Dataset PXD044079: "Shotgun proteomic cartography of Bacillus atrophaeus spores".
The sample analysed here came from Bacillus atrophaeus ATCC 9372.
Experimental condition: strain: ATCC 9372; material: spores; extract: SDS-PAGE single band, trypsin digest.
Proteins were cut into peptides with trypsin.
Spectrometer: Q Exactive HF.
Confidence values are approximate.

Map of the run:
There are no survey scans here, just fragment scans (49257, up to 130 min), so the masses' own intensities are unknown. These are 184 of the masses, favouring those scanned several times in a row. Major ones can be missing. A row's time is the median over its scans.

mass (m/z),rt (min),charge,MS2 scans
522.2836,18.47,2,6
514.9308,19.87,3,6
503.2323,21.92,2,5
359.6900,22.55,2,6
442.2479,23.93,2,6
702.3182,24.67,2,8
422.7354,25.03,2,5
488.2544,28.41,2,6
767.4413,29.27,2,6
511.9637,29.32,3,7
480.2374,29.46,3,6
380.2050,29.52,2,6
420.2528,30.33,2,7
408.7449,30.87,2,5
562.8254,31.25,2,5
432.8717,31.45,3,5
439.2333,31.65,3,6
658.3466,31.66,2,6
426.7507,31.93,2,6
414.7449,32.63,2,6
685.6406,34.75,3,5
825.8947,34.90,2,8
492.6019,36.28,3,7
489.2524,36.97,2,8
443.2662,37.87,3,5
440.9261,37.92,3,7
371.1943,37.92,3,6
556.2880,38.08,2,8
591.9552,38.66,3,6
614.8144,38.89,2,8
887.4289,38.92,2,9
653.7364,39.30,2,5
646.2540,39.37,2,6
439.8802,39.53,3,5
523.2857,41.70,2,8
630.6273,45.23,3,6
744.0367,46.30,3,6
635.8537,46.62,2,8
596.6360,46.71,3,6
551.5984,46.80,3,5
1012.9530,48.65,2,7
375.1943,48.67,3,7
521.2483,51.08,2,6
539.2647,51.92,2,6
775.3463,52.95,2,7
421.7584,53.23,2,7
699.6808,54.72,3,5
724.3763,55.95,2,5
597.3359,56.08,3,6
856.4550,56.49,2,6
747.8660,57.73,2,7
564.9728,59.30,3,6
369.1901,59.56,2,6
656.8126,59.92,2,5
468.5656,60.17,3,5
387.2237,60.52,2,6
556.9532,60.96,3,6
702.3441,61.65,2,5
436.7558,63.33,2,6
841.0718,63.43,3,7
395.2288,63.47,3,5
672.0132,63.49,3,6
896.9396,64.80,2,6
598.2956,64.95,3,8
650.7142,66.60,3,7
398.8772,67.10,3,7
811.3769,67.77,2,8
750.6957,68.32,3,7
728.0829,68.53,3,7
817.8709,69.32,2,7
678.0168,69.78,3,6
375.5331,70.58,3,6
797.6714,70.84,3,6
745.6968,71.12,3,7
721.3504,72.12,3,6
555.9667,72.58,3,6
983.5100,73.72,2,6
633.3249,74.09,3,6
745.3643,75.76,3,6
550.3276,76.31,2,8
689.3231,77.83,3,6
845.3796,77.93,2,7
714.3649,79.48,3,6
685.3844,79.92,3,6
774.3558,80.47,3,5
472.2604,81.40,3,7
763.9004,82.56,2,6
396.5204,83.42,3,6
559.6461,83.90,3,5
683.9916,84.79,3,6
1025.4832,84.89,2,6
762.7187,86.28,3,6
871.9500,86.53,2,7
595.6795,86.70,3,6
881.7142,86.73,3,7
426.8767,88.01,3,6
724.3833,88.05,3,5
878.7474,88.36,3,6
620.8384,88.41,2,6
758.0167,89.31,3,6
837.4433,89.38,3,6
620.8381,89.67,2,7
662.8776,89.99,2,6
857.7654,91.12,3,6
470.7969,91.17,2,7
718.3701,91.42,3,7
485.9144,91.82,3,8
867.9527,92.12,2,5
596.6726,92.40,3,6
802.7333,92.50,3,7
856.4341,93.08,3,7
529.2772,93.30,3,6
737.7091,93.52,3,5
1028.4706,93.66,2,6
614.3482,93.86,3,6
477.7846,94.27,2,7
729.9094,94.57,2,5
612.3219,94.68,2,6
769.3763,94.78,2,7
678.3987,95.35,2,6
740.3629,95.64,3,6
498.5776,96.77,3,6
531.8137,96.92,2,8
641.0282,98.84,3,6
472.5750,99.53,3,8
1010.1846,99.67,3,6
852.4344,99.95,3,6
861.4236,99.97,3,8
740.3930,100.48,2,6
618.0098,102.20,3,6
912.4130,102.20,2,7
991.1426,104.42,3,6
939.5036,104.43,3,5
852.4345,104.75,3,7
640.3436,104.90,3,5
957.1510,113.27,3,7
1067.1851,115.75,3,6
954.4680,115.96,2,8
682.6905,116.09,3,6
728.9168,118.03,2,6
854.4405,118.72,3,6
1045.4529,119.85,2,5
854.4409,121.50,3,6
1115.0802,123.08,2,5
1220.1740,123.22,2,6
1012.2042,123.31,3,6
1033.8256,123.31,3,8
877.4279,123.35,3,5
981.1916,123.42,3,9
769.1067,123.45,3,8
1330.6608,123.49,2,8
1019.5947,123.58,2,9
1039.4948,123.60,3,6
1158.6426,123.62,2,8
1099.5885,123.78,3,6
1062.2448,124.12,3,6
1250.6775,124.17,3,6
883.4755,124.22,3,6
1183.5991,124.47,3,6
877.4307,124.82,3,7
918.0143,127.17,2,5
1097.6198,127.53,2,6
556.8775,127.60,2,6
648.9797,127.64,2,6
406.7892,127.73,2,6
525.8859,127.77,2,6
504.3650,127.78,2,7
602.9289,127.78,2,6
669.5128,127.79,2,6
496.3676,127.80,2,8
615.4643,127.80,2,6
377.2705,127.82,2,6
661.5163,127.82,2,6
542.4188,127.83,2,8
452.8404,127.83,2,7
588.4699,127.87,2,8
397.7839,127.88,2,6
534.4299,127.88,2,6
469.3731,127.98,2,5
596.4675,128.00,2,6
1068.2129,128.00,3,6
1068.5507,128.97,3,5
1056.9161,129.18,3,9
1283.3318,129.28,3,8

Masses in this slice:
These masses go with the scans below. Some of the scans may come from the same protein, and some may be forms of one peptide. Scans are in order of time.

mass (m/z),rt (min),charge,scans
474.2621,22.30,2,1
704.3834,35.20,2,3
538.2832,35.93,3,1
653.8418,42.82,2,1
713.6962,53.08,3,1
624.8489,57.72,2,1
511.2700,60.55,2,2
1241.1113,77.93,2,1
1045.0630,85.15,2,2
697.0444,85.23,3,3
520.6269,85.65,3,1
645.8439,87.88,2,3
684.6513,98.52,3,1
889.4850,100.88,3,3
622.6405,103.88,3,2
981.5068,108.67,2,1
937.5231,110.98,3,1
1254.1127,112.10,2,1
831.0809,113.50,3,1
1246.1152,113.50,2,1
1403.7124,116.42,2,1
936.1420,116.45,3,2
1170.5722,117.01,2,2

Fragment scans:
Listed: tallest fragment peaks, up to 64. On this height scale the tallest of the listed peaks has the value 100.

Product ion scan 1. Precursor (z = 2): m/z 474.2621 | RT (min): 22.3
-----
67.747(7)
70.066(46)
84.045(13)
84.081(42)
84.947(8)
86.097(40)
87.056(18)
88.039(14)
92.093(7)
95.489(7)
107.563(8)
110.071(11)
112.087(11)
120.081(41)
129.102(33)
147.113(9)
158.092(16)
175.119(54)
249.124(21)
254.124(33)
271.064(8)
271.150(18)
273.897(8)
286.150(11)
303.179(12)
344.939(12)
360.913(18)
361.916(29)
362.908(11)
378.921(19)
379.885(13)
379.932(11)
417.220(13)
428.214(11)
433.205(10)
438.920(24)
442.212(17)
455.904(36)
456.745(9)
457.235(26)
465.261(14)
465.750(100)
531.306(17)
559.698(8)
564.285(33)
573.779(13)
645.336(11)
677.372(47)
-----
Top candidate: NRLFNQR
How sure: near certain
Ion assignments: 84.045 is imm(Q-NH3); 86.097 is imm(L/I); 87.056 is a1+; 112.087 is imm(R-NH3); 120.081 is imm(F); 158.092 is y1-NH3+; 175.119 is y1+; 254.124 is b2-NH3+; 271.150 is b2+; 286.150 is y2-NH3+; 303.179 is y2+; 417.220 is y3+; 465.261 is precursor-H2O++; 465.750 is precursor-NH3++; 531.306 is b4+; 564.285 is y4+; 645.336 is b5+; 677.372 is y5+

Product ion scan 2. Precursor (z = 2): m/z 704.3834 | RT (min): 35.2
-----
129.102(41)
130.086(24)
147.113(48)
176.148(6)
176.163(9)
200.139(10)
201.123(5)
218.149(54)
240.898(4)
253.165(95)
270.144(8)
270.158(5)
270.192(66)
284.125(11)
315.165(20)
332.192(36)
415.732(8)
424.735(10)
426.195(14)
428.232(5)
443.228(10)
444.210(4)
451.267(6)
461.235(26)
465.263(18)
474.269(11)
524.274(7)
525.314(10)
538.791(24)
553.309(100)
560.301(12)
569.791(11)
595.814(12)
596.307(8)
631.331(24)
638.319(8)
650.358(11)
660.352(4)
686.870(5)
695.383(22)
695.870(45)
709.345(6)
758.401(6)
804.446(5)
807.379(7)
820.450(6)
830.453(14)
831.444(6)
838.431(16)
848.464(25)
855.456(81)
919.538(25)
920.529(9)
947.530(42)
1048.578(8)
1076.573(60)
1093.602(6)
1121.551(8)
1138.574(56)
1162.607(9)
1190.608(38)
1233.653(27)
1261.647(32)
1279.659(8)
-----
Top candidate: LRPGEPPTVENAK
How sure: near certain
Ion assignments: 129.102 is y1-H2O+; 130.086 is y1-NH3+; 147.113 is y1+; 200.139 is y2-H2O+; 201.123 is y2-NH3+; 218.149 is y2+; 253.165 is b2-NH3+; 270.192 is b2+; 284.125 is int PGE; 315.165 is y3-NH3+; 332.192 is y3+; 415.732 is b8-H2O++; 424.735 is b8++; 428.232 is y8++; 443.228 is y4-H2O+; 444.210 is y4-NH3+; 461.235 is y4+; 465.263 is b9-H2O++; 474.269 is b9++; 524.274 is int PPTVE; 525.314 is a5+; 538.791 is b10++; 553.309 is b5+; 560.301 is y5+; 569.791 is y11++; 595.814 is b11++; 631.331 is b12++; 650.358 is b6+; 695.383 is precursor-H2O++; 695.870 is precursor-NH3++; 758.401 is y7+; 830.453 is b8-H2O+; 838.431 is y8-NH3+; 848.464 is b8+; 855.456 is y8+; 919.538 is a9+; 947.530 is b9+; 1048.578 is a10+; 1076.573 is b10+; 1121.551 is y11-NH3+; 1138.574 is y11+; 1190.608 is b11+; 1233.653 is a12+; 1261.647 is b12+

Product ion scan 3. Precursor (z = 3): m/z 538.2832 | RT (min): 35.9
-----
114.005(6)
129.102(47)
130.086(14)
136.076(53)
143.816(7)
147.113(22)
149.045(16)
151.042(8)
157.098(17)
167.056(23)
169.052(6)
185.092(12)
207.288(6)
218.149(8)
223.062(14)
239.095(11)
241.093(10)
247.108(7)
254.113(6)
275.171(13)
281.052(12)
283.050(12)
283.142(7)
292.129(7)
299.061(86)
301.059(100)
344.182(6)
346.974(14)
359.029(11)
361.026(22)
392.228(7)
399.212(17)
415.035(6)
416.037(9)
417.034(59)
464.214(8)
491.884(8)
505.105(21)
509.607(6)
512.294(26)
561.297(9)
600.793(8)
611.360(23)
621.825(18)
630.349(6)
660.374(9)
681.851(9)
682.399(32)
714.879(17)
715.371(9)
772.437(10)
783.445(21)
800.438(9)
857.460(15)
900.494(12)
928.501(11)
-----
Top candidate: SPSVYFSGKVDKNGK
How sure: very likely
Ion assignments: 129.102 is y1-H2O+; 130.086 is y1-NH3+; 136.076 is imm(Y); 147.113 is y1+; 157.098 is a2+; 185.092 is b2+; 254.113 is b3-H2O+; 561.297 is y5+; 621.825 is y11++; 660.374 is y6+; 714.879 is y13++
Probable co-eluting peptide: AGYTAVISHR, charge 2, m/z 537.79; its peaks: 292.129 is b3+; 399.212 is y3+; 464.214 is b5+; 512.294 is y4+; 611.360 is y5+; 682.399 is y6+; 783.445 is y7+

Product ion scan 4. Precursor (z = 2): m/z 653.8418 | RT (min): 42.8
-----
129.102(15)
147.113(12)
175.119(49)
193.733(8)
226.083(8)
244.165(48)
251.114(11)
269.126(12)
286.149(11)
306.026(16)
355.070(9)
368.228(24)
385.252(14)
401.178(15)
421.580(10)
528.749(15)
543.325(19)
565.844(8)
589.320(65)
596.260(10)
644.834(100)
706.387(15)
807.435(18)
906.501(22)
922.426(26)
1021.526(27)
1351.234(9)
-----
Top candidate: ERDVTYSAPLR
How sure: near certain
Ion assignments: 175.119 is y1+; 269.126 is b2-NH3+; 286.149 is b2+; 368.228 is y3-NH3+; 385.252 is y3+; 401.178 is b3+; 543.325 is y5+; 589.320 is y10++; 644.834 is precursor-H2O++; 706.387 is y6+; 807.435 is y7+; 906.501 is y8+; 922.426 is b8+; 1021.526 is y9+

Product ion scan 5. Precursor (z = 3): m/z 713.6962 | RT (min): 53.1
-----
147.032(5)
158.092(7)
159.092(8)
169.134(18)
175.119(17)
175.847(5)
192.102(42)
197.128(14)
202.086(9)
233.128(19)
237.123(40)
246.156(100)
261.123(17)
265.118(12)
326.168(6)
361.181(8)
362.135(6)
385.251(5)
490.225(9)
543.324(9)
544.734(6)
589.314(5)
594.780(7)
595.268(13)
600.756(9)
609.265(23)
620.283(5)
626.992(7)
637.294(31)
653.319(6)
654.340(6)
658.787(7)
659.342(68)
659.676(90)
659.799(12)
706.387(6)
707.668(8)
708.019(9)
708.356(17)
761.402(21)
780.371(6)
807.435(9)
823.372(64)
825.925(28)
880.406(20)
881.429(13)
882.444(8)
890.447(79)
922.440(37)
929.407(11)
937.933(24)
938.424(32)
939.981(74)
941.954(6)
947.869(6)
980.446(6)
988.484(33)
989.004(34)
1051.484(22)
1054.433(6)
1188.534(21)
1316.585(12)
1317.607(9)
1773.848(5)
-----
Against scan 4, the neutral mass is about 832.40 Da heavier. Shared peaks include that scan's y1+, y3+, y5+, y6+, y7+ and y10++.
Top candidate: YPVEESKERDVTYSAPLR
How sure: near certain
Ion assignments: 158.092 is y1-NH3+; 175.119 is y1+; 233.128 is a2+; 261.123 is b2+; 326.168 is int PVE; 385.251 is y3+; 543.324 is y5+; 589.314 is y10++; 626.992 is y16+++; 659.342 is y17+++; 659.676 is y17+++ iso1; 706.387 is y6+; 708.019 is precursor-NH3+++; 708.356 is precursor-NH3+++ iso1; 761.402 is y13++; 807.435 is y7+; 825.925 is y14++; 890.447 is y15++; 939.981 is y16++
Probable co-eluting peptide: YTDSNNKQHEVWFEDAR, charge 3, m/z 713.66; its peaks: 246.156 is y2+; 265.118 is b2+; 361.181 is y3+; 490.225 is y4+; 637.294 is y5+; 823.372 is y6+; 922.440 is y7+; 1051.484 is y8+; 1188.534 is y9+; 1316.585 is b11+

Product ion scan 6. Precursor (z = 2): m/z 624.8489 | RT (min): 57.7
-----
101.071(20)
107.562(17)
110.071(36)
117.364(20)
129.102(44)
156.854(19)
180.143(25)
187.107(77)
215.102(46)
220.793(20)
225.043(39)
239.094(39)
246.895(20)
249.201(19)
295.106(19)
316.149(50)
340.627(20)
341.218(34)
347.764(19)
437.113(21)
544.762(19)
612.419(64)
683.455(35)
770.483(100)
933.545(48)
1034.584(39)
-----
Top candidate: DVTYSAPLRVK
How sure: near certain
Ion assignments: 129.102 is y1-H2O+; 187.107 is a2+; 215.102 is b2+; 316.149 is b3+; 612.419 is y5+; 683.455 is y6+; 770.483 is y7+; 933.545 is y8+; 1034.584 is y9+

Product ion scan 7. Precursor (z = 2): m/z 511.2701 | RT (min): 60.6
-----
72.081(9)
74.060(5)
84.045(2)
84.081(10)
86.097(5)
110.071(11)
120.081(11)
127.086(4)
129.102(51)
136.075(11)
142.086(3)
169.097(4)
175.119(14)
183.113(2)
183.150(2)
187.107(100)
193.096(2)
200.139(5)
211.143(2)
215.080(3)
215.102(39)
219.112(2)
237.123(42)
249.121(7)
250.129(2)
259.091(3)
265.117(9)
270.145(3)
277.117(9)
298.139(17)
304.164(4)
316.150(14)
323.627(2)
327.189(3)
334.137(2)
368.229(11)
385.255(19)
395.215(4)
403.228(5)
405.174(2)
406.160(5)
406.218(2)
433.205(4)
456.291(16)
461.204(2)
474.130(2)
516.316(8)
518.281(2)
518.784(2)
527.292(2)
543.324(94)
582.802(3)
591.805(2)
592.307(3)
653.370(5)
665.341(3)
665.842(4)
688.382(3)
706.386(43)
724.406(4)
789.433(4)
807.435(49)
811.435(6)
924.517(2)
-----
Relative to scan 6, this peptide measures about 227.16 Da lighter. Recurring here: scan 6's b2+ and b3+. Shifted by that mass: scan 6's y5+ to 385.255 (y3+ here), y6+ to 456.291 (y4+ here), y7+ to 543.324 (y5+ here), y8+ to 706.386 (y6+ here), y9+ to 807.435 (y7+ here).
Top candidate: DVTYSAPLR
How sure: near certain
Ion assignments: 72.081 is imm(V); 74.060 is imm(T); 86.097 is imm(L/I); 136.075 is imm(Y); 169.097 is int AP; 175.119 is y1+; 183.150 is int PL-CO; 187.107 is a2+; 211.143 is int PL; 215.102 is b2+; 237.123 is int TY-CO; 265.117 is int TY; 298.139 is b3-H2O+; 316.150 is b3+; 368.229 is y3-NH3+; 385.255 is y3+; 395.215 is y7-H2O++; 456.291 is y4+; 461.204 is b4-H2O+; 543.324 is y5+; 688.382 is y6-H2O+; 706.386 is y6+; 807.435 is y7+
Probable co-eluting peptide: AKFEELSAHLVER, charge 3, m/z 510.28; its peaks: 200.139 is b2+; 304.164 is y2+; 403.228 is y3+; 516.316 is y4+; 653.370 is y5+; 724.406 is y6+; 811.435 is y7+

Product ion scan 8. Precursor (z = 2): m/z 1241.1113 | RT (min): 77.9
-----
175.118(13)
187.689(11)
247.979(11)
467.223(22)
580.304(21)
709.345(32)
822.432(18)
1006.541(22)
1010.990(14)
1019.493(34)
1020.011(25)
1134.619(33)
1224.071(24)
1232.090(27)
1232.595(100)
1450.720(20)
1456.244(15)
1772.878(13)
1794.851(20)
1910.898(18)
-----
Top candidate: NTLDKDNTENSDKALLEIYER
How sure: very likely
Ion assignments: 175.118 is y1+; 467.223 is y3+; 580.304 is y4+; 709.345 is y5+; 822.432 is y6+; 1006.541 is y8+; 1010.990 is y17-NH3++; 1019.493 is y17++; 1232.090 is precursor-H2O++; 1232.595 is precursor-NH3++; 1450.720 is y12+; 1772.878 is b16+; 1794.851 is y15+

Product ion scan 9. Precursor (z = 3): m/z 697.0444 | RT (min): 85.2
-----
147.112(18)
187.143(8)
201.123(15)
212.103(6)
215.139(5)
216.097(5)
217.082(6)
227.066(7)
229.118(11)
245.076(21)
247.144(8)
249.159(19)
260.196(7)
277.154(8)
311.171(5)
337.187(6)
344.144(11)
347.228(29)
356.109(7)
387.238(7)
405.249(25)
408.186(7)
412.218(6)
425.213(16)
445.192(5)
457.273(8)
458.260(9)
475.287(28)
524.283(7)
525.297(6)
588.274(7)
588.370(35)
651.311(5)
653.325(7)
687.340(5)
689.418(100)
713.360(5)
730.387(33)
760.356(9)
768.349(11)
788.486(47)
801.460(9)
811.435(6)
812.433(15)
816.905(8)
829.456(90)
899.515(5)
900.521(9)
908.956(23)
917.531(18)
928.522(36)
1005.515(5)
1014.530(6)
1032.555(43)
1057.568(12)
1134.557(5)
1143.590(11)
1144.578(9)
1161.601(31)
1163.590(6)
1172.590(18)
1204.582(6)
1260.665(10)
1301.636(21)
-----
Top candidate: KLYPNGGVVEDEVTLQSIK
How sure: near certain
Ion assignments: 147.112 is y1+; 187.143 is int TL-CO; 201.123 is int VT; 212.103 is int PN; 215.139 is int TL; 216.097 is int QS; 217.082 is int ED-CO; 227.066 is int ED-H2O; 229.118 is int VE; 245.076 is int ED; 249.159 is int LY-CO; 260.196 is y2+; 277.154 is int LY; 337.187 is b6++; 344.144 is int VED; 347.228 is y3+; 387.238 is b3-H2O+; 405.249 is b3+; 425.213 is int PNGGV; 445.192 is int DEVT; 457.273 is y4-H2O+; 458.260 is y4-NH3+; 475.287 is y4+; 524.283 is int PNGGVV; 588.370 is y5+; 689.418 is y6+; 713.360 is b7-NH3+; 730.387 is b7+; 788.486 is y7+; 801.460 is a8+; 812.433 is b8-NH3+; 829.456 is b8+; 899.515 is y8-H2O+; 917.531 is y8+; 928.522 is b9+; 1032.555 is y9+; 1057.568 is b10+; 1143.590 is y10-H2O+; 1144.578 is y10-NH3+; 1161.601 is y10+; 1172.590 is b11+; 1260.665 is y11+; 1301.636 is b12+

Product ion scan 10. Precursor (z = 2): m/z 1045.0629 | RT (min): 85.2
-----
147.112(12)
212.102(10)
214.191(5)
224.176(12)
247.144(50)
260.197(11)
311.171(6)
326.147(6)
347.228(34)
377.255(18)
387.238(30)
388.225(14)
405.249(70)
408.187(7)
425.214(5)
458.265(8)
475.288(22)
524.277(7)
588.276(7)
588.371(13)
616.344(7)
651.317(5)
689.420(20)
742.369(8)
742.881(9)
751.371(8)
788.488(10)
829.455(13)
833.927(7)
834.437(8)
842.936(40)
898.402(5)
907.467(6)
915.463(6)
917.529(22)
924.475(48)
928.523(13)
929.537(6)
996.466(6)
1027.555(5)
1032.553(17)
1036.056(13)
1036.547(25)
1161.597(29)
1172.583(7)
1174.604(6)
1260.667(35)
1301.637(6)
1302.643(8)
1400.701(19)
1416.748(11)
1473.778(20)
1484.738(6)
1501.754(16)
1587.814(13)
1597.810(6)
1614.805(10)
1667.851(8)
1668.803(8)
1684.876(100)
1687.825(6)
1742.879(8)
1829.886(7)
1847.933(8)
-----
Same neutral mass as scan 9, at another charge and at about the same time. Shared peaks include that scan's y4+, y5+, y6+, y7+, y8+, y9+, y10+ and y11+.
Top candidate: KLYPNGGVVEDEVTLQSIK
How sure: near certain
Ion assignments: 147.112 is y1+; 212.102 is int PN; 214.191 is a2+; 224.176 is b2-H2O+; 260.197 is y2+; 326.147 is int PNGG; 347.228 is y3+; 377.255 is a3+; 387.238 is b3-H2O+; 388.225 is b3-NH3+; 405.249 is b3+; 425.214 is int PNGGV; 458.265 is y4-NH3+; 475.288 is y4+; 588.371 is y5+; 616.344 is b5+; 651.317 is b12++; 689.420 is y6+; 742.369 is b14-H2O++; 751.371 is b14++; 788.488 is y7+; 829.455 is b8+; 833.927 is y16-H2O++; 834.437 is y16-NH3++; 842.936 is y16++; 915.463 is b17++; 917.529 is y8+; 924.475 is y17++; 928.523 is b9+; 1032.553 is y9+; 1036.056 is precursor-H2O++; 1036.547 is precursor-NH3++; 1161.597 is y10+; 1172.583 is b11+; 1260.667 is y11+; 1301.637 is b12+; 1302.643 is b12+ iso1; 1400.701 is b13+; 1416.748 is y13+; 1473.778 is y14+; 1484.738 is b14-NH3+; 1501.754 is b14+; 1587.814 is y15+; 1597.810 is b15-NH3+; 1667.851 is y16-NH3+; 1684.876 is y16+; 1742.879 is b16+; 1847.933 is y17+

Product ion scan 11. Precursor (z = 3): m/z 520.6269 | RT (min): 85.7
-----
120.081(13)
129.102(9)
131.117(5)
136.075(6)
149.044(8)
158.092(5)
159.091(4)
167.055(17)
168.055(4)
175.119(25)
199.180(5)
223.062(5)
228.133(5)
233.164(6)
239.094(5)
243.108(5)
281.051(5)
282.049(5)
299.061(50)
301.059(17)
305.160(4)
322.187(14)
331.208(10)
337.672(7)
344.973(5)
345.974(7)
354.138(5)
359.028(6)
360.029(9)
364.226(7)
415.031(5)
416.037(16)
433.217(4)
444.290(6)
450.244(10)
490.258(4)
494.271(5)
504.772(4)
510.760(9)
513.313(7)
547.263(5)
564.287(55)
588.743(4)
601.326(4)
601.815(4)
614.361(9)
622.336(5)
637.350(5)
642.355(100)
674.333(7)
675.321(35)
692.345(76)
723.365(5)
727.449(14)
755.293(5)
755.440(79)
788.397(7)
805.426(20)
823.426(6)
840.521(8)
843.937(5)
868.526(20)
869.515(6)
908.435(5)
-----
Top candidate: LRSVGELLQNQFR
How sure: near certain
Ion assignments: 120.081 is imm(F); 158.092 is y1-NH3+; 175.119 is y1+; 243.108 is int QN; 305.160 is y2-NH3+; 322.187 is y2+; 433.217 is y3-NH3+; 450.244 is y3+; 513.313 is b5+; 547.263 is y4-NH3+; 564.287 is y4+; 614.361 is a6+; 642.355 is b6+; 675.321 is y5-NH3+; 692.345 is y5+; 727.449 is a7+; 755.440 is b7+; 788.397 is y6-NH3+; 805.426 is y6+; 868.526 is b8+

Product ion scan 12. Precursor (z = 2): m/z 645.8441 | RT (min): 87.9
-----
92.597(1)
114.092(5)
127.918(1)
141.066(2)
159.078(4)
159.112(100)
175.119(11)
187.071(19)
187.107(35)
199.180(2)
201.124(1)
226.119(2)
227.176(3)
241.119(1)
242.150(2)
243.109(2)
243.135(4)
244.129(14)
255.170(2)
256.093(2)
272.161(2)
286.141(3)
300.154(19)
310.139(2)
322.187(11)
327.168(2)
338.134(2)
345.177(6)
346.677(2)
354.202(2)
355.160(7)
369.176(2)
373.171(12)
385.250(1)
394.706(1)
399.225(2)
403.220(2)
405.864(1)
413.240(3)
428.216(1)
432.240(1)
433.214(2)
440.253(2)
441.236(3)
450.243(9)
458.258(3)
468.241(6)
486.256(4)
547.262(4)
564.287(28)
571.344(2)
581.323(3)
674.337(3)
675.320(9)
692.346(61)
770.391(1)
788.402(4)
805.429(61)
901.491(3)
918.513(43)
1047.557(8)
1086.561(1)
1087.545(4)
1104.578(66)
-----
Relative to scan 11, the neutral mass is about 269.19 Da lighter. The peaks in common include scan 11's y1+, y2+, y3+, y4+, y5+ and y6+. Moved by the same mass: that scan's b5+ to 244.129 (b3+ here), b6+ to 373.171 (b4+ here), b7+ to 486.256 (b5+ here).
Top candidate: SVGELLQNQFR
How sure: near certain
Ion assignments: 159.078 is int GE-CO; 159.112 is a2+; 175.119 is y1+; 187.071 is int GE; 187.107 is b2+; 199.180 is int LL-CO; 226.119 is b3-H2O+; 227.176 is int LL; 242.150 is int LQ; 243.109 is int QN; 243.135 is int EL; 244.129 is b3+; 286.141 is int VGE; 300.154 is int GEL; 322.187 is y2+; 345.177 is a4+; 346.677 is y5++; 355.160 is b4-H2O+; 373.171 is b4+; 394.706 is y6-NH3++; 399.225 is int VGEL; 403.220 is y6++; 413.240 is int GELL; 433.214 is y3-NH3+; 450.243 is y3+; 458.258 is a5+; 468.241 is b5-H2O+; 486.256 is b5+; 547.262 is y4-NH3+; 564.287 is y4+; 581.323 is b6-H2O+; 675.320 is y5-NH3+; 692.346 is y5+; 788.402 is y6-NH3+; 805.429 is y6+; 901.491 is y7-NH3+; 918.513 is y7+; 1047.557 is y8+; 1086.561 is y9-H2O+; 1087.545 is y9-NH3+; 1104.578 is y9+

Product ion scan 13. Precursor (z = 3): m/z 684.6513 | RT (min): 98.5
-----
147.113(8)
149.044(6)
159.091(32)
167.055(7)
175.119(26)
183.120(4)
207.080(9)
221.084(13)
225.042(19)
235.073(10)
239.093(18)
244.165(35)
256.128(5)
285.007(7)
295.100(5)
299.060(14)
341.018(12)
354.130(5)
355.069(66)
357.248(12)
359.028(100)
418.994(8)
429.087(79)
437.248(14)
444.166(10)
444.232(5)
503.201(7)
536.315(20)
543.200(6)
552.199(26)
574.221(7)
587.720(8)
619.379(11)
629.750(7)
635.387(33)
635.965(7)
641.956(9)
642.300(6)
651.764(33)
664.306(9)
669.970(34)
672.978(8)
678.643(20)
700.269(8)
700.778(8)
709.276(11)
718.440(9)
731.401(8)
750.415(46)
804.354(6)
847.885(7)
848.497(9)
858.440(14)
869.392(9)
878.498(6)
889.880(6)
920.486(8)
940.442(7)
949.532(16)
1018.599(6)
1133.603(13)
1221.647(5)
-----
Top candidate: GAWLEYETDAKDVVYVR, carrying a calcium ion in place of two protons (+37.947 Da) at an undetermined site
How sure: very likely
Ion assignments: 159.091 is imm(W); 175.119 is y1+; 437.248 is y3+; 536.315 is y4+; 635.387 is y5+; 641.956 is y15+++; 651.764 is b11++; 678.643 is precursor-H2O+++; 700.269 is b12-H2O++; 700.778 is b12-NH3++; 709.276 is b12++; 750.415 is y6+; 804.354 is y13-NH3++; 869.392 is y14++; 878.498 is y7+; 889.880 is b15++; 949.532 is y8+

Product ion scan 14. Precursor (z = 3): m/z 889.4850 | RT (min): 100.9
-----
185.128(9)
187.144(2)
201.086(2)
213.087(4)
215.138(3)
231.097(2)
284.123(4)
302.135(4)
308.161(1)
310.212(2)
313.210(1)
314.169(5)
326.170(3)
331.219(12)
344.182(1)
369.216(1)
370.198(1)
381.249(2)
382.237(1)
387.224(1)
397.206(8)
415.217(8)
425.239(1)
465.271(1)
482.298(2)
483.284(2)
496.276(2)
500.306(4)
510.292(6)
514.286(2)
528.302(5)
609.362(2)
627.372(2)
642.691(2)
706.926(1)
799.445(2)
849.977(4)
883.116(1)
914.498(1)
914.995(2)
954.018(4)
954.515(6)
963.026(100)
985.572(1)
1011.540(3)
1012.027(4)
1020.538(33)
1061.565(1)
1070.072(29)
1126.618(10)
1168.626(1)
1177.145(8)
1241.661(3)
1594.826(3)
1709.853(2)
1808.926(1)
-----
Top candidate: LAETLVDPETGEILAEKGQILDRR
How sure: very likely
Ion assignments: 185.128 is b2+; 187.144 is int TL-CO; 201.086 is int AE; 213.087 is int DP; 215.138 is int TL; 231.097 is int ET; 284.123 is int AET-H2O; 302.135 is int AET; 313.210 is y2-H2O+; 314.169 is b3+; 326.170 is int ETL-H2O; 331.219 is y2+; 344.182 is int ETL; 387.224 is a4+; 397.206 is b4-H2O+; 415.217 is b4+; 425.239 is int LVDP; 500.306 is a5+; 510.292 is b5-H2O+; 528.302 is b5+; 609.362 is b6-H2O+; 627.372 is b6+; 849.977 is y15++; 914.498 is y16++; 914.995 is y16++ iso1; 954.018 is y17-H2O++; 954.515 is y17-NH3++; 963.026 is y17++; 1011.540 is y18-H2O++; 1012.027 is y18-NH3++; 1020.538 is y18++; 1061.565 is y19-NH3++; 1070.072 is y19++; 1126.618 is y20++; 1177.145 is y21++; 1241.661 is y22++

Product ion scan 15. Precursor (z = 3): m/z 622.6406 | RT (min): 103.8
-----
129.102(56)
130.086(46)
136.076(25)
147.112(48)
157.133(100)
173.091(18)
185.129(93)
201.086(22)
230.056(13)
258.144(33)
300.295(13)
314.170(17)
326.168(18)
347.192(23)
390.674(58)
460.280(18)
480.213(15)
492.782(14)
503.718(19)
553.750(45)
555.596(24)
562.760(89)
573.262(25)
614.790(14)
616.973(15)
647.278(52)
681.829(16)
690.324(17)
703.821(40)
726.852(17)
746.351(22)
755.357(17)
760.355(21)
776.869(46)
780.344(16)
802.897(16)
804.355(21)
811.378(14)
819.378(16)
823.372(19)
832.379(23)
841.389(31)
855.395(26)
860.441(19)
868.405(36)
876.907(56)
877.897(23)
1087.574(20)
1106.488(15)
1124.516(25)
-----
Top candidate: LAETLVDPETGEILAEK + a calcium ion in place of two protons (+37.947 Da) (site open)
How sure: toss-up
Ion assignments: 129.102 is y1-H2O+; 130.086 is y1-NH3+; 147.112 is y1+; 157.133 is a2+; 173.091 is int AE-CO; 185.129 is b2+; 201.086 is int AE; 258.144 is y2-H2O+; 314.170 is b3+; 347.192 is y3+; 460.280 is y4+; 553.750 is y10-H2O++; 562.760 is y10++; 616.973 is precursor-NH3+++; 776.869 is y14++; 832.379 is y15-H2O++; 841.389 is y15++; 868.405 is y16-NH3++; 876.907 is y16++; 1106.488 is y10-H2O+; 1124.516 is y10+

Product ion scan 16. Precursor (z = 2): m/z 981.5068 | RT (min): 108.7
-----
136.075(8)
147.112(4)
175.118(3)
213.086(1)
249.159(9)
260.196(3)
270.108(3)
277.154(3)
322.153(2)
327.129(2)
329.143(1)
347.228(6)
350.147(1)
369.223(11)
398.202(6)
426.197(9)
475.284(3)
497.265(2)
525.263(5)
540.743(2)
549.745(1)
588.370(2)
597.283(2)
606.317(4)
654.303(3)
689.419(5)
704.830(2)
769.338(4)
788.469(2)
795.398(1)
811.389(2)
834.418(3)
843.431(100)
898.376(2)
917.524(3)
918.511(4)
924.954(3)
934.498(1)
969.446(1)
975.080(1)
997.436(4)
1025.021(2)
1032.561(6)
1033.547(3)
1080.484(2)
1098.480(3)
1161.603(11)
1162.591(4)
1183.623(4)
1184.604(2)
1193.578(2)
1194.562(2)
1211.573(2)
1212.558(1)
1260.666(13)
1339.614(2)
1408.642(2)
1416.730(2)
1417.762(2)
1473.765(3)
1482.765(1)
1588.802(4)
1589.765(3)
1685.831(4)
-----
Relative to scan 10, this peptide measures about 127.11 Da lighter. Shared peaks include scan 10's y5+, y6+, y8+, y9+, y10+, y11+, y13+ and y14+.
Top candidate: LYPN(+0.98)GGVVEDEVTLQSIK
How sure: near certain
Ion assignments: 136.075 is imm(Y); 147.112 is y1+; 213.086 is int PN(+0.98); 249.159 is a2+; 260.196 is y2+; 270.108 is int PN(+0.98)G; 277.154 is b2+; 327.129 is int PN(+0.98)GG; 329.143 is int N(+0.98)GGV; 347.228 is y3+; 426.197 is int PN(+0.98)GGV; 475.284 is y4+; 525.263 is int PN(+0.98)GGVV; 588.370 is y5+; 689.419 is y6+; 834.418 is y16-H2O++; 843.431 is y16++; 917.524 is y8+; 924.954 is y17++; 1032.561 is y9+; 1161.603 is y10+; 1260.666 is y11+; 1416.730 is y13+; 1473.765 is y14+; 1588.802 is y15+; 1685.831 is y16+

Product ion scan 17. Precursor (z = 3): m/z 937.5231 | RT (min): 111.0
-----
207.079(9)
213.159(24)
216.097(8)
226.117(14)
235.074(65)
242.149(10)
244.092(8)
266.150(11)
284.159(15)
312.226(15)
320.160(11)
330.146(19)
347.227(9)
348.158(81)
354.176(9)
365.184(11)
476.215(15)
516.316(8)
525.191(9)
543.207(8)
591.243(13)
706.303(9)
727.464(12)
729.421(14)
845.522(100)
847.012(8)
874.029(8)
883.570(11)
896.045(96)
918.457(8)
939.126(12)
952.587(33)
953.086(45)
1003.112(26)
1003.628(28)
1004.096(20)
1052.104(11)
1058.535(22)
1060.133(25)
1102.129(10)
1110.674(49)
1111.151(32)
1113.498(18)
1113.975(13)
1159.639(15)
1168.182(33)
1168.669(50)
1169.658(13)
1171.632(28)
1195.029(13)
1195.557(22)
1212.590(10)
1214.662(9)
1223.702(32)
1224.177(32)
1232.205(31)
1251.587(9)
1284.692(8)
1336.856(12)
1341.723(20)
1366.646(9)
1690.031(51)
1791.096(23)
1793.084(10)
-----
Top candidate: M(+15.99)SIQDTNTITPQQLINIRPVIASIK
How sure: near certain
Ion assignments: 207.079 is a2+; 213.159 is int VI; 216.097 is int TN; 226.117 is int PQ; 235.074 is b2+; 242.149 is int IQ; 244.092 is int QD; 284.159 is b3-CH4SO+; 320.160 is a3+; 330.146 is b3-H2O+; 347.227 is y3+; 348.158 is b3+; 354.176 is int PQQ; 476.215 is b4+; 591.243 is b5+; 727.464 is y7+; 845.522 is y15++; 883.570 is y8+; 896.045 is y16++; 952.587 is y17++; 953.086 is y17++ iso1; 1003.112 is y18++; 1060.133 is y19++; 1102.129 is y20-NH3++; 1168.182 is y21++; 1232.205 is y22++; 1336.856 is y12+; 1690.031 is y15+; 1791.096 is y16+

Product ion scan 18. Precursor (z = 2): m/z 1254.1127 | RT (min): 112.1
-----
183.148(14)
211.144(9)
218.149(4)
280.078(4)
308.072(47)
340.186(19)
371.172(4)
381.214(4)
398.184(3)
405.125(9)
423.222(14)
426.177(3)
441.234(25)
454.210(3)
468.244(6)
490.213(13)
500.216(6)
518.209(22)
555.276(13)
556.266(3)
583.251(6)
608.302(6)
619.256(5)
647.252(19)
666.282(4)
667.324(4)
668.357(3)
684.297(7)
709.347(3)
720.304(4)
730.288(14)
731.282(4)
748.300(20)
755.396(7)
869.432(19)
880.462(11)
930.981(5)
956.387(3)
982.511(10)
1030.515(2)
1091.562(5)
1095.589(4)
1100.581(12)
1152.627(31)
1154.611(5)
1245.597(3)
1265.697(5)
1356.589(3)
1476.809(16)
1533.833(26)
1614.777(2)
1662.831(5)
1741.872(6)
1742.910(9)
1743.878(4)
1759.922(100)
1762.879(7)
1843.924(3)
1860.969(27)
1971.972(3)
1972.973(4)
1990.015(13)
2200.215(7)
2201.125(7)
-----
Top candidate: M(+15.99)C(+57.02)PIETPEGPNIGLINSLSSYAK
How sure: near certain
Ion assignments: 183.148 is int PI-CO; 211.144 is int PI; 218.149 is y2+; 280.078 is a2+; 308.072 is b2+; 340.186 is int PIE; 371.172 is int C(+57.02)PI; 381.214 is y3+; 405.125 is b3+; 441.234 is int PIET; 454.210 is b4-CH4SO+; 468.244 is y4+; 490.213 is a4+; 500.216 is int C(+57.02)PIE; 518.209 is b4+; 555.276 is y5+; 583.251 is b5-CH4SO+; 608.302 is int PEGPNI; 619.256 is a5+; 647.252 is b5+; 667.324 is int PIETPE; 668.357 is y6+; 684.297 is b6-CH4SO+; 720.304 is a6+; 730.288 is b6-H2O+; 748.300 is b6+; 755.396 is y7+; 869.432 is y8+; 880.462 is y17++; 930.981 is y18++; 956.387 is b8-H2O+; 982.511 is y9+; 1091.562 is y21-H2O++; 1095.589 is y10+; 1100.581 is y21++; 1152.627 is y11+; 1245.597 is precursor-NH3++; 1265.697 is y12+; 1476.809 is y14+; 1533.833 is y15+; 1742.910 is y17-NH3+; 1759.922 is y17+; 1843.924 is y18-NH3+; 1860.969 is y18+; 1971.972 is y19-H2O+; 1972.973 is y19-NH3+; 1990.015 is y19+

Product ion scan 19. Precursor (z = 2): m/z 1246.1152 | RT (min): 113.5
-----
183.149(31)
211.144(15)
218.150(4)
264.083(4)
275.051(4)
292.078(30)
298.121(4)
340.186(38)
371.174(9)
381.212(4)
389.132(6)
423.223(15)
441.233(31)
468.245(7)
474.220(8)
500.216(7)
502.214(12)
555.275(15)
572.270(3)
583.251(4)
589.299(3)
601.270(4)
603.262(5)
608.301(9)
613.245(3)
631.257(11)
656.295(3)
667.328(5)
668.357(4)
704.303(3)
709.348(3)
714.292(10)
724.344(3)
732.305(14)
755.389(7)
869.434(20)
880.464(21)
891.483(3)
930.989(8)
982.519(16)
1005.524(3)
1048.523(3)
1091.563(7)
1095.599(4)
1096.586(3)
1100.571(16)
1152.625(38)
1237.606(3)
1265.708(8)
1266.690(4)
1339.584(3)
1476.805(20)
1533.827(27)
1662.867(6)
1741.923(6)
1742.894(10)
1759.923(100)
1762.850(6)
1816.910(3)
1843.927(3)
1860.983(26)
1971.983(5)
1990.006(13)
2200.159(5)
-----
Compared with scan 18, the neutral mass is about 15.99 Da lighter. Recurring here: scan 18's y14+, y15+, y17+, y17++, y18+, y18++, y19+ and y21++. Shifted by that mass: that scan's b2+ to 292.078, b3+ to 389.132, b4+ to 502.214, b5+ to 631.257, b6+ to 732.305.
Top candidate: MC(+57.02)PIETPEGPNIGLINSLSSYAK
How sure: near certain
Ion assignments: 183.149 is int PI-CO; 211.144 is int PI; 218.150 is y2+; 264.083 is a2+; 292.078 is b2+; 340.186 is int PIE; 371.174 is int C(+57.02)PI; 381.212 is y3+; 389.132 is b3+; 441.233 is int PIET; 468.245 is y4+; 474.220 is a4+; 500.216 is int C(+57.02)PIE; 502.214 is b4+; 555.275 is y5+; 603.262 is a5+; 608.301 is int PEGPNI; 613.245 is b5-H2O+; 631.257 is b5+; 667.328 is int PIETPE; 668.357 is y6+; 714.292 is b6-H2O+; 732.305 is b6+; 755.389 is y7+; 869.434 is y8+; 880.464 is y17++; 930.989 is y18++; 982.519 is y9+; 1091.563 is y21-H2O++; 1095.599 is y10+; 1100.571 is y21++; 1152.625 is y11+; 1237.606 is precursor-NH3++; 1265.708 is y12+; 1476.805 is y14+; 1533.827 is y15+; 1662.867 is y16+; 1741.923 is y17-H2O+; 1742.894 is y17-NH3+; 1759.923 is y17+; 1843.927 is y18-NH3+; 1860.983 is y18+; 1971.983 is y19-H2O+; 1990.006 is y19+; 2200.159 is y21+

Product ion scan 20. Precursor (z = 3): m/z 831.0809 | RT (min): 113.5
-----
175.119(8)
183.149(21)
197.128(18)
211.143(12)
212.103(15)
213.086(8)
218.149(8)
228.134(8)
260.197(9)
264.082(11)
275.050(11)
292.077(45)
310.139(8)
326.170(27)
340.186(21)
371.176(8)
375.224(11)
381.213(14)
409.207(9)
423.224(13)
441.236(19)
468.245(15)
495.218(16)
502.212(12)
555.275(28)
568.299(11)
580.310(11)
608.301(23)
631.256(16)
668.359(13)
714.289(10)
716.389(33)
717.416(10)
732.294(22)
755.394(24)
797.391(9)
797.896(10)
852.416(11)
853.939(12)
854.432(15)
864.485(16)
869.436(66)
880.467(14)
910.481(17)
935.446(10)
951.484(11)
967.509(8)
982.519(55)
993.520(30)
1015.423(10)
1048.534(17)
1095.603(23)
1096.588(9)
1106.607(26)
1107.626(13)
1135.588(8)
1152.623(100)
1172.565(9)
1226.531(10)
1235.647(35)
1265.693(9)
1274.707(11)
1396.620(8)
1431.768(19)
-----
Same neutral mass as scan 19, at another charge and at about the same time. Recurring here: scan 19's y5+, y6+, y7+, y8+, y9+, y10+, y11+ and y17++.
Top candidate: MC(+57.02)PIETPEGPNIGLINSLSSYAK
How sure: near certain
Ion assignments: 183.149 is int PI-CO; 211.143 is int PI; 212.103 is int PN; 218.149 is y2+; 228.134 is int NI; 264.082 is a2+; 292.077 is b2+; 326.170 is y6-NH3++; 340.186 is int PIE; 371.176 is int C(+57.02)PI; 381.213 is y3+; 441.236 is int PIET; 468.245 is y4+; 495.218 is int PEGPN; 502.212 is b4+; 555.275 is y5+; 568.299 is y11-NH3++; 608.301 is int PEGPNI; 631.256 is b5+; 668.359 is y6+; 714.289 is b6-H2O+; 755.394 is y7+; 852.416 is y8-NH3+; 869.436 is y8+; 880.467 is y17++; 982.519 is y9+; 1015.423 is b9+; 1095.603 is y10+; 1135.588 is y11-NH3+; 1152.623 is y11+; 1396.620 is b13+
Probable co-eluting peptide: ETPVELEFTQIDKL, charge 2, m/z 831.44; its peaks: 260.197 is y2+; 375.224 is y3+; 717.416 is y6+; 864.485 is y7+; 993.520 is y8+; 1106.607 is y9+; 1235.647 is y10+; 1431.768 is y12+

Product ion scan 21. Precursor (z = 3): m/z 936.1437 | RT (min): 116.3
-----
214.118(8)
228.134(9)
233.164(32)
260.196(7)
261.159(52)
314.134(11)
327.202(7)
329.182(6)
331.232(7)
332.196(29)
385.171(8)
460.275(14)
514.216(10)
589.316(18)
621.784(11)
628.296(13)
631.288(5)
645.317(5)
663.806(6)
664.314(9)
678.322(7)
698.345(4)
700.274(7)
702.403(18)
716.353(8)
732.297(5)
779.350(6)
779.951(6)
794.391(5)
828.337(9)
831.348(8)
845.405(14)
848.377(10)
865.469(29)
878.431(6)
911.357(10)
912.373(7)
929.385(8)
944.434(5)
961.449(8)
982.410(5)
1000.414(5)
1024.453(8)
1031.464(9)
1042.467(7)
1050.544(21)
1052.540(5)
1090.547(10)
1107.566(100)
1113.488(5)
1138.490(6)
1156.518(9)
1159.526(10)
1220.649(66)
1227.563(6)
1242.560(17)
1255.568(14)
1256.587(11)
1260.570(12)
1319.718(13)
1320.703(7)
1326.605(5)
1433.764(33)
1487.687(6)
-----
Top candidate: IFAPTDAEGEQTINVIGNAYIEEAIK
How sure: near certain
Ion assignments: 214.118 is int NV; 228.134 is int IN; 233.164 is a2+; 260.196 is y2+; 261.159 is b2+; 314.134 is int PTD; 327.202 is int INV; 329.182 is int TIN; 331.232 is y3+; 332.196 is b3+; 385.171 is int APTD; 460.275 is y4+; 514.216 is int PTDAE; 589.316 is y5+; 645.317 is b6+; 698.345 is b7-H2O+; 702.403 is y6+; 716.353 is b7+; 845.405 is b8+; 865.469 is y7+; 1031.464 is b10+; 1050.544 is y9+; 1090.547 is y10-NH3+; 1107.566 is y10+; 1159.526 is b11+; 1220.649 is y11+; 1242.560 is b12-H2O+; 1260.570 is b12+; 1319.718 is y12+; 1433.764 is y13+; 1487.687 is b14+

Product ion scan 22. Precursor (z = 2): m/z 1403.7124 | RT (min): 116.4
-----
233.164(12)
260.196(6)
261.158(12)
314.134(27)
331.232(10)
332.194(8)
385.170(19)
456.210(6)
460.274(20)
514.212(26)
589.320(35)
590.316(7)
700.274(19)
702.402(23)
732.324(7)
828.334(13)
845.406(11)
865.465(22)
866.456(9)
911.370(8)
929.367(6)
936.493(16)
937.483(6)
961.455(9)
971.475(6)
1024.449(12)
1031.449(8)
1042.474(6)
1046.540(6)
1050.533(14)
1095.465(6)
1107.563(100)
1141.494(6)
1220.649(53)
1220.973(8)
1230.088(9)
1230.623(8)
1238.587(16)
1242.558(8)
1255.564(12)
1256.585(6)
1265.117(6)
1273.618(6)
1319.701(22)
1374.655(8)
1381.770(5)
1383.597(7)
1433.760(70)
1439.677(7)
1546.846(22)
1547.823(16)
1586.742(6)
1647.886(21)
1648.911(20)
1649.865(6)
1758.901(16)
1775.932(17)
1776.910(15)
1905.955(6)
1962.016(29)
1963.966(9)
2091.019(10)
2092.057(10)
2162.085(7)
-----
The same neutral mass as scan 21, in a different charge state and at about the same time. Recurring here: that scan's y5+, y6+, y7+, y9+, y10+, y11+, y12+ and y13+.
Top candidate: IFAPTDAEGEQTINVIGNAYIEEAIK
How sure: near certain
Ion assignments: 233.164 is a2+; 260.196 is y2+; 261.158 is b2+; 314.134 is int PTD; 331.232 is y3+; 332.194 is b3+; 385.170 is int APTD; 460.274 is y4+; 514.212 is int PTDAE; 589.320 is y5+; 702.402 is y6+; 845.406 is b8+; 865.465 is y7+; 936.493 is y8+; 1031.449 is b10+; 1050.533 is y9+; 1107.563 is y10+; 1141.494 is b11-H2O+; 1220.649 is y11+; 1242.558 is b12-H2O+; 1265.117 is y24-NH3++; 1273.618 is y24++; 1319.701 is y12+; 1433.760 is y13+; 1546.846 is y14+; 1586.742 is b15+; 1647.886 is y15+; 1758.901 is y16-NH3+; 1775.932 is y16+; 1962.016 is y18+; 2091.019 is y19+; 2162.085 is y20+

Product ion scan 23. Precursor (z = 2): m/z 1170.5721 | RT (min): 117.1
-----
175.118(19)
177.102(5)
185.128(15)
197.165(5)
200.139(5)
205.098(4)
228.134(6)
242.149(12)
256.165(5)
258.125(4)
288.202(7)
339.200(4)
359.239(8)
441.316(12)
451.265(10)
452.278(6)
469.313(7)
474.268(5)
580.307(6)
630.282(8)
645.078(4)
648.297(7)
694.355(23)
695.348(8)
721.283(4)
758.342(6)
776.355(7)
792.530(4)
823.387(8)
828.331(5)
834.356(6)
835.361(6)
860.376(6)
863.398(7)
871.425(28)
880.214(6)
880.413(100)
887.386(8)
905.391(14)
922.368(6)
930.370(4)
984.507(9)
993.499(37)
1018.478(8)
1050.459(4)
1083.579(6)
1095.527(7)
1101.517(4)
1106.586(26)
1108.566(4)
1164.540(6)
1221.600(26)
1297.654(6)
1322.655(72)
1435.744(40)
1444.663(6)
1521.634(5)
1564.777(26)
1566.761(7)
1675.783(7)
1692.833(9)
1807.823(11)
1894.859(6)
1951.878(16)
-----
Top candidate: ALGFGSDQEITDLIGENEYLR
How sure: near certain
Ion assignments: 175.118 is y1+; 177.102 is int GF-CO; 185.128 is b2+; 205.098 is int GF; 242.149 is b3+; 288.202 is y2+; 451.265 is y3+; 580.307 is y4+; 630.282 is b7-H2O+; 648.297 is b7+; 694.355 is y5+; 758.342 is b8-H2O+; 776.355 is b8+; 823.387 is y6+; 880.413 is y7+; 887.386 is b9-H2O+; 905.391 is b9+; 993.499 is y8+; 1018.478 is b10+; 1101.517 is b11-H2O+; 1106.586 is y9+; 1221.600 is y10+; 1322.655 is y11+; 1435.744 is y12+; 1564.777 is y13+; 1692.833 is y14+

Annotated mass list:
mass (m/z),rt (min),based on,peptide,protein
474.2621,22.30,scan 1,NRLFNQR,rpoB
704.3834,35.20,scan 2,LRPGEPPTVENAK,rpoB
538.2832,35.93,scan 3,SPSVYFSGKVDKNGK,rpoB
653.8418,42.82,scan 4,ERDVTYSAPLR,rpoB
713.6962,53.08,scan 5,YPVEESKERDVTYSAPLR,rpoB
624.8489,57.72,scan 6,DVTYSAPLRVK,rpoB
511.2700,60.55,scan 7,DVTYSAPLR,rpoB
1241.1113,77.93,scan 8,NTLDKDNTENSDKALLEIYER,rpoB
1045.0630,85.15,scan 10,KLYPNGGVVEDEVTLQSIK,rpoB
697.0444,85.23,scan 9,KLYPNGGVVEDEVTLQSIK,rpoB
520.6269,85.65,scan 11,LRSVGELLQNQFR,rpoB
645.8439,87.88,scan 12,SVGELLQNQFR,rpoB
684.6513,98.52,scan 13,"GAWLEYETDAKDVVYVR plus a calcium ion in place of two protons (+37.947 Da), site not determined",rpoB
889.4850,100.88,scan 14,LAETLVDPETGEILAEKGQILDRR,rpoB
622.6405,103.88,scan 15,"LAETLVDPETGEILAEK and a calcium ion in place of two protons (+37.947 Da), position not fixed by the fragments (only a guess)","rpoB, if the peptide is right"
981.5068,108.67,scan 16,LYPN(+0.98)GGVVEDEVTLQSIK,rpoB
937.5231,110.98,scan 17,M(+15.99)SIQDTNTITPQQLINIRPVIASIK,rpoB
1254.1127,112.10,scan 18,M(+15.99)C(+57.02)PIETPEGPNIGLINSLSSYAK,rpoB
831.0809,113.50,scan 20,MC(+57.02)PIETPEGPNIGLINSLSSYAK,rpoB
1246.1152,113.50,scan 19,MC(+57.02)PIETPEGPNIGLINSLSSYAK,rpoB
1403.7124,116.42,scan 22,IFAPTDAEGEQTINVIGNAYIEEAIK,rpoB
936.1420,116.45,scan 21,IFAPTDAEGEQTINVIGNAYIEEAIK,rpoB
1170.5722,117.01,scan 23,ALGFGSDQEITDLIGENEYLR,rpoB

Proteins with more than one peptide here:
- Scans 1, 2, 3, 4, 5, 6, 7, 8, 9, 10, 11, 12, 13, 14, 16, 17, 18, 19, 20, 21, 22 and 23: 18 peptides of DNA-directed RNA polymerase subunit beta (rpoB, A0ABM5M3Q1). These scans cover residues 76-95, 141-155, 167-183, 198-252, 283-313, 330-374, 409-421, 435-459 and 514-536 of its 1194 residues. Scan 15 may belong here too.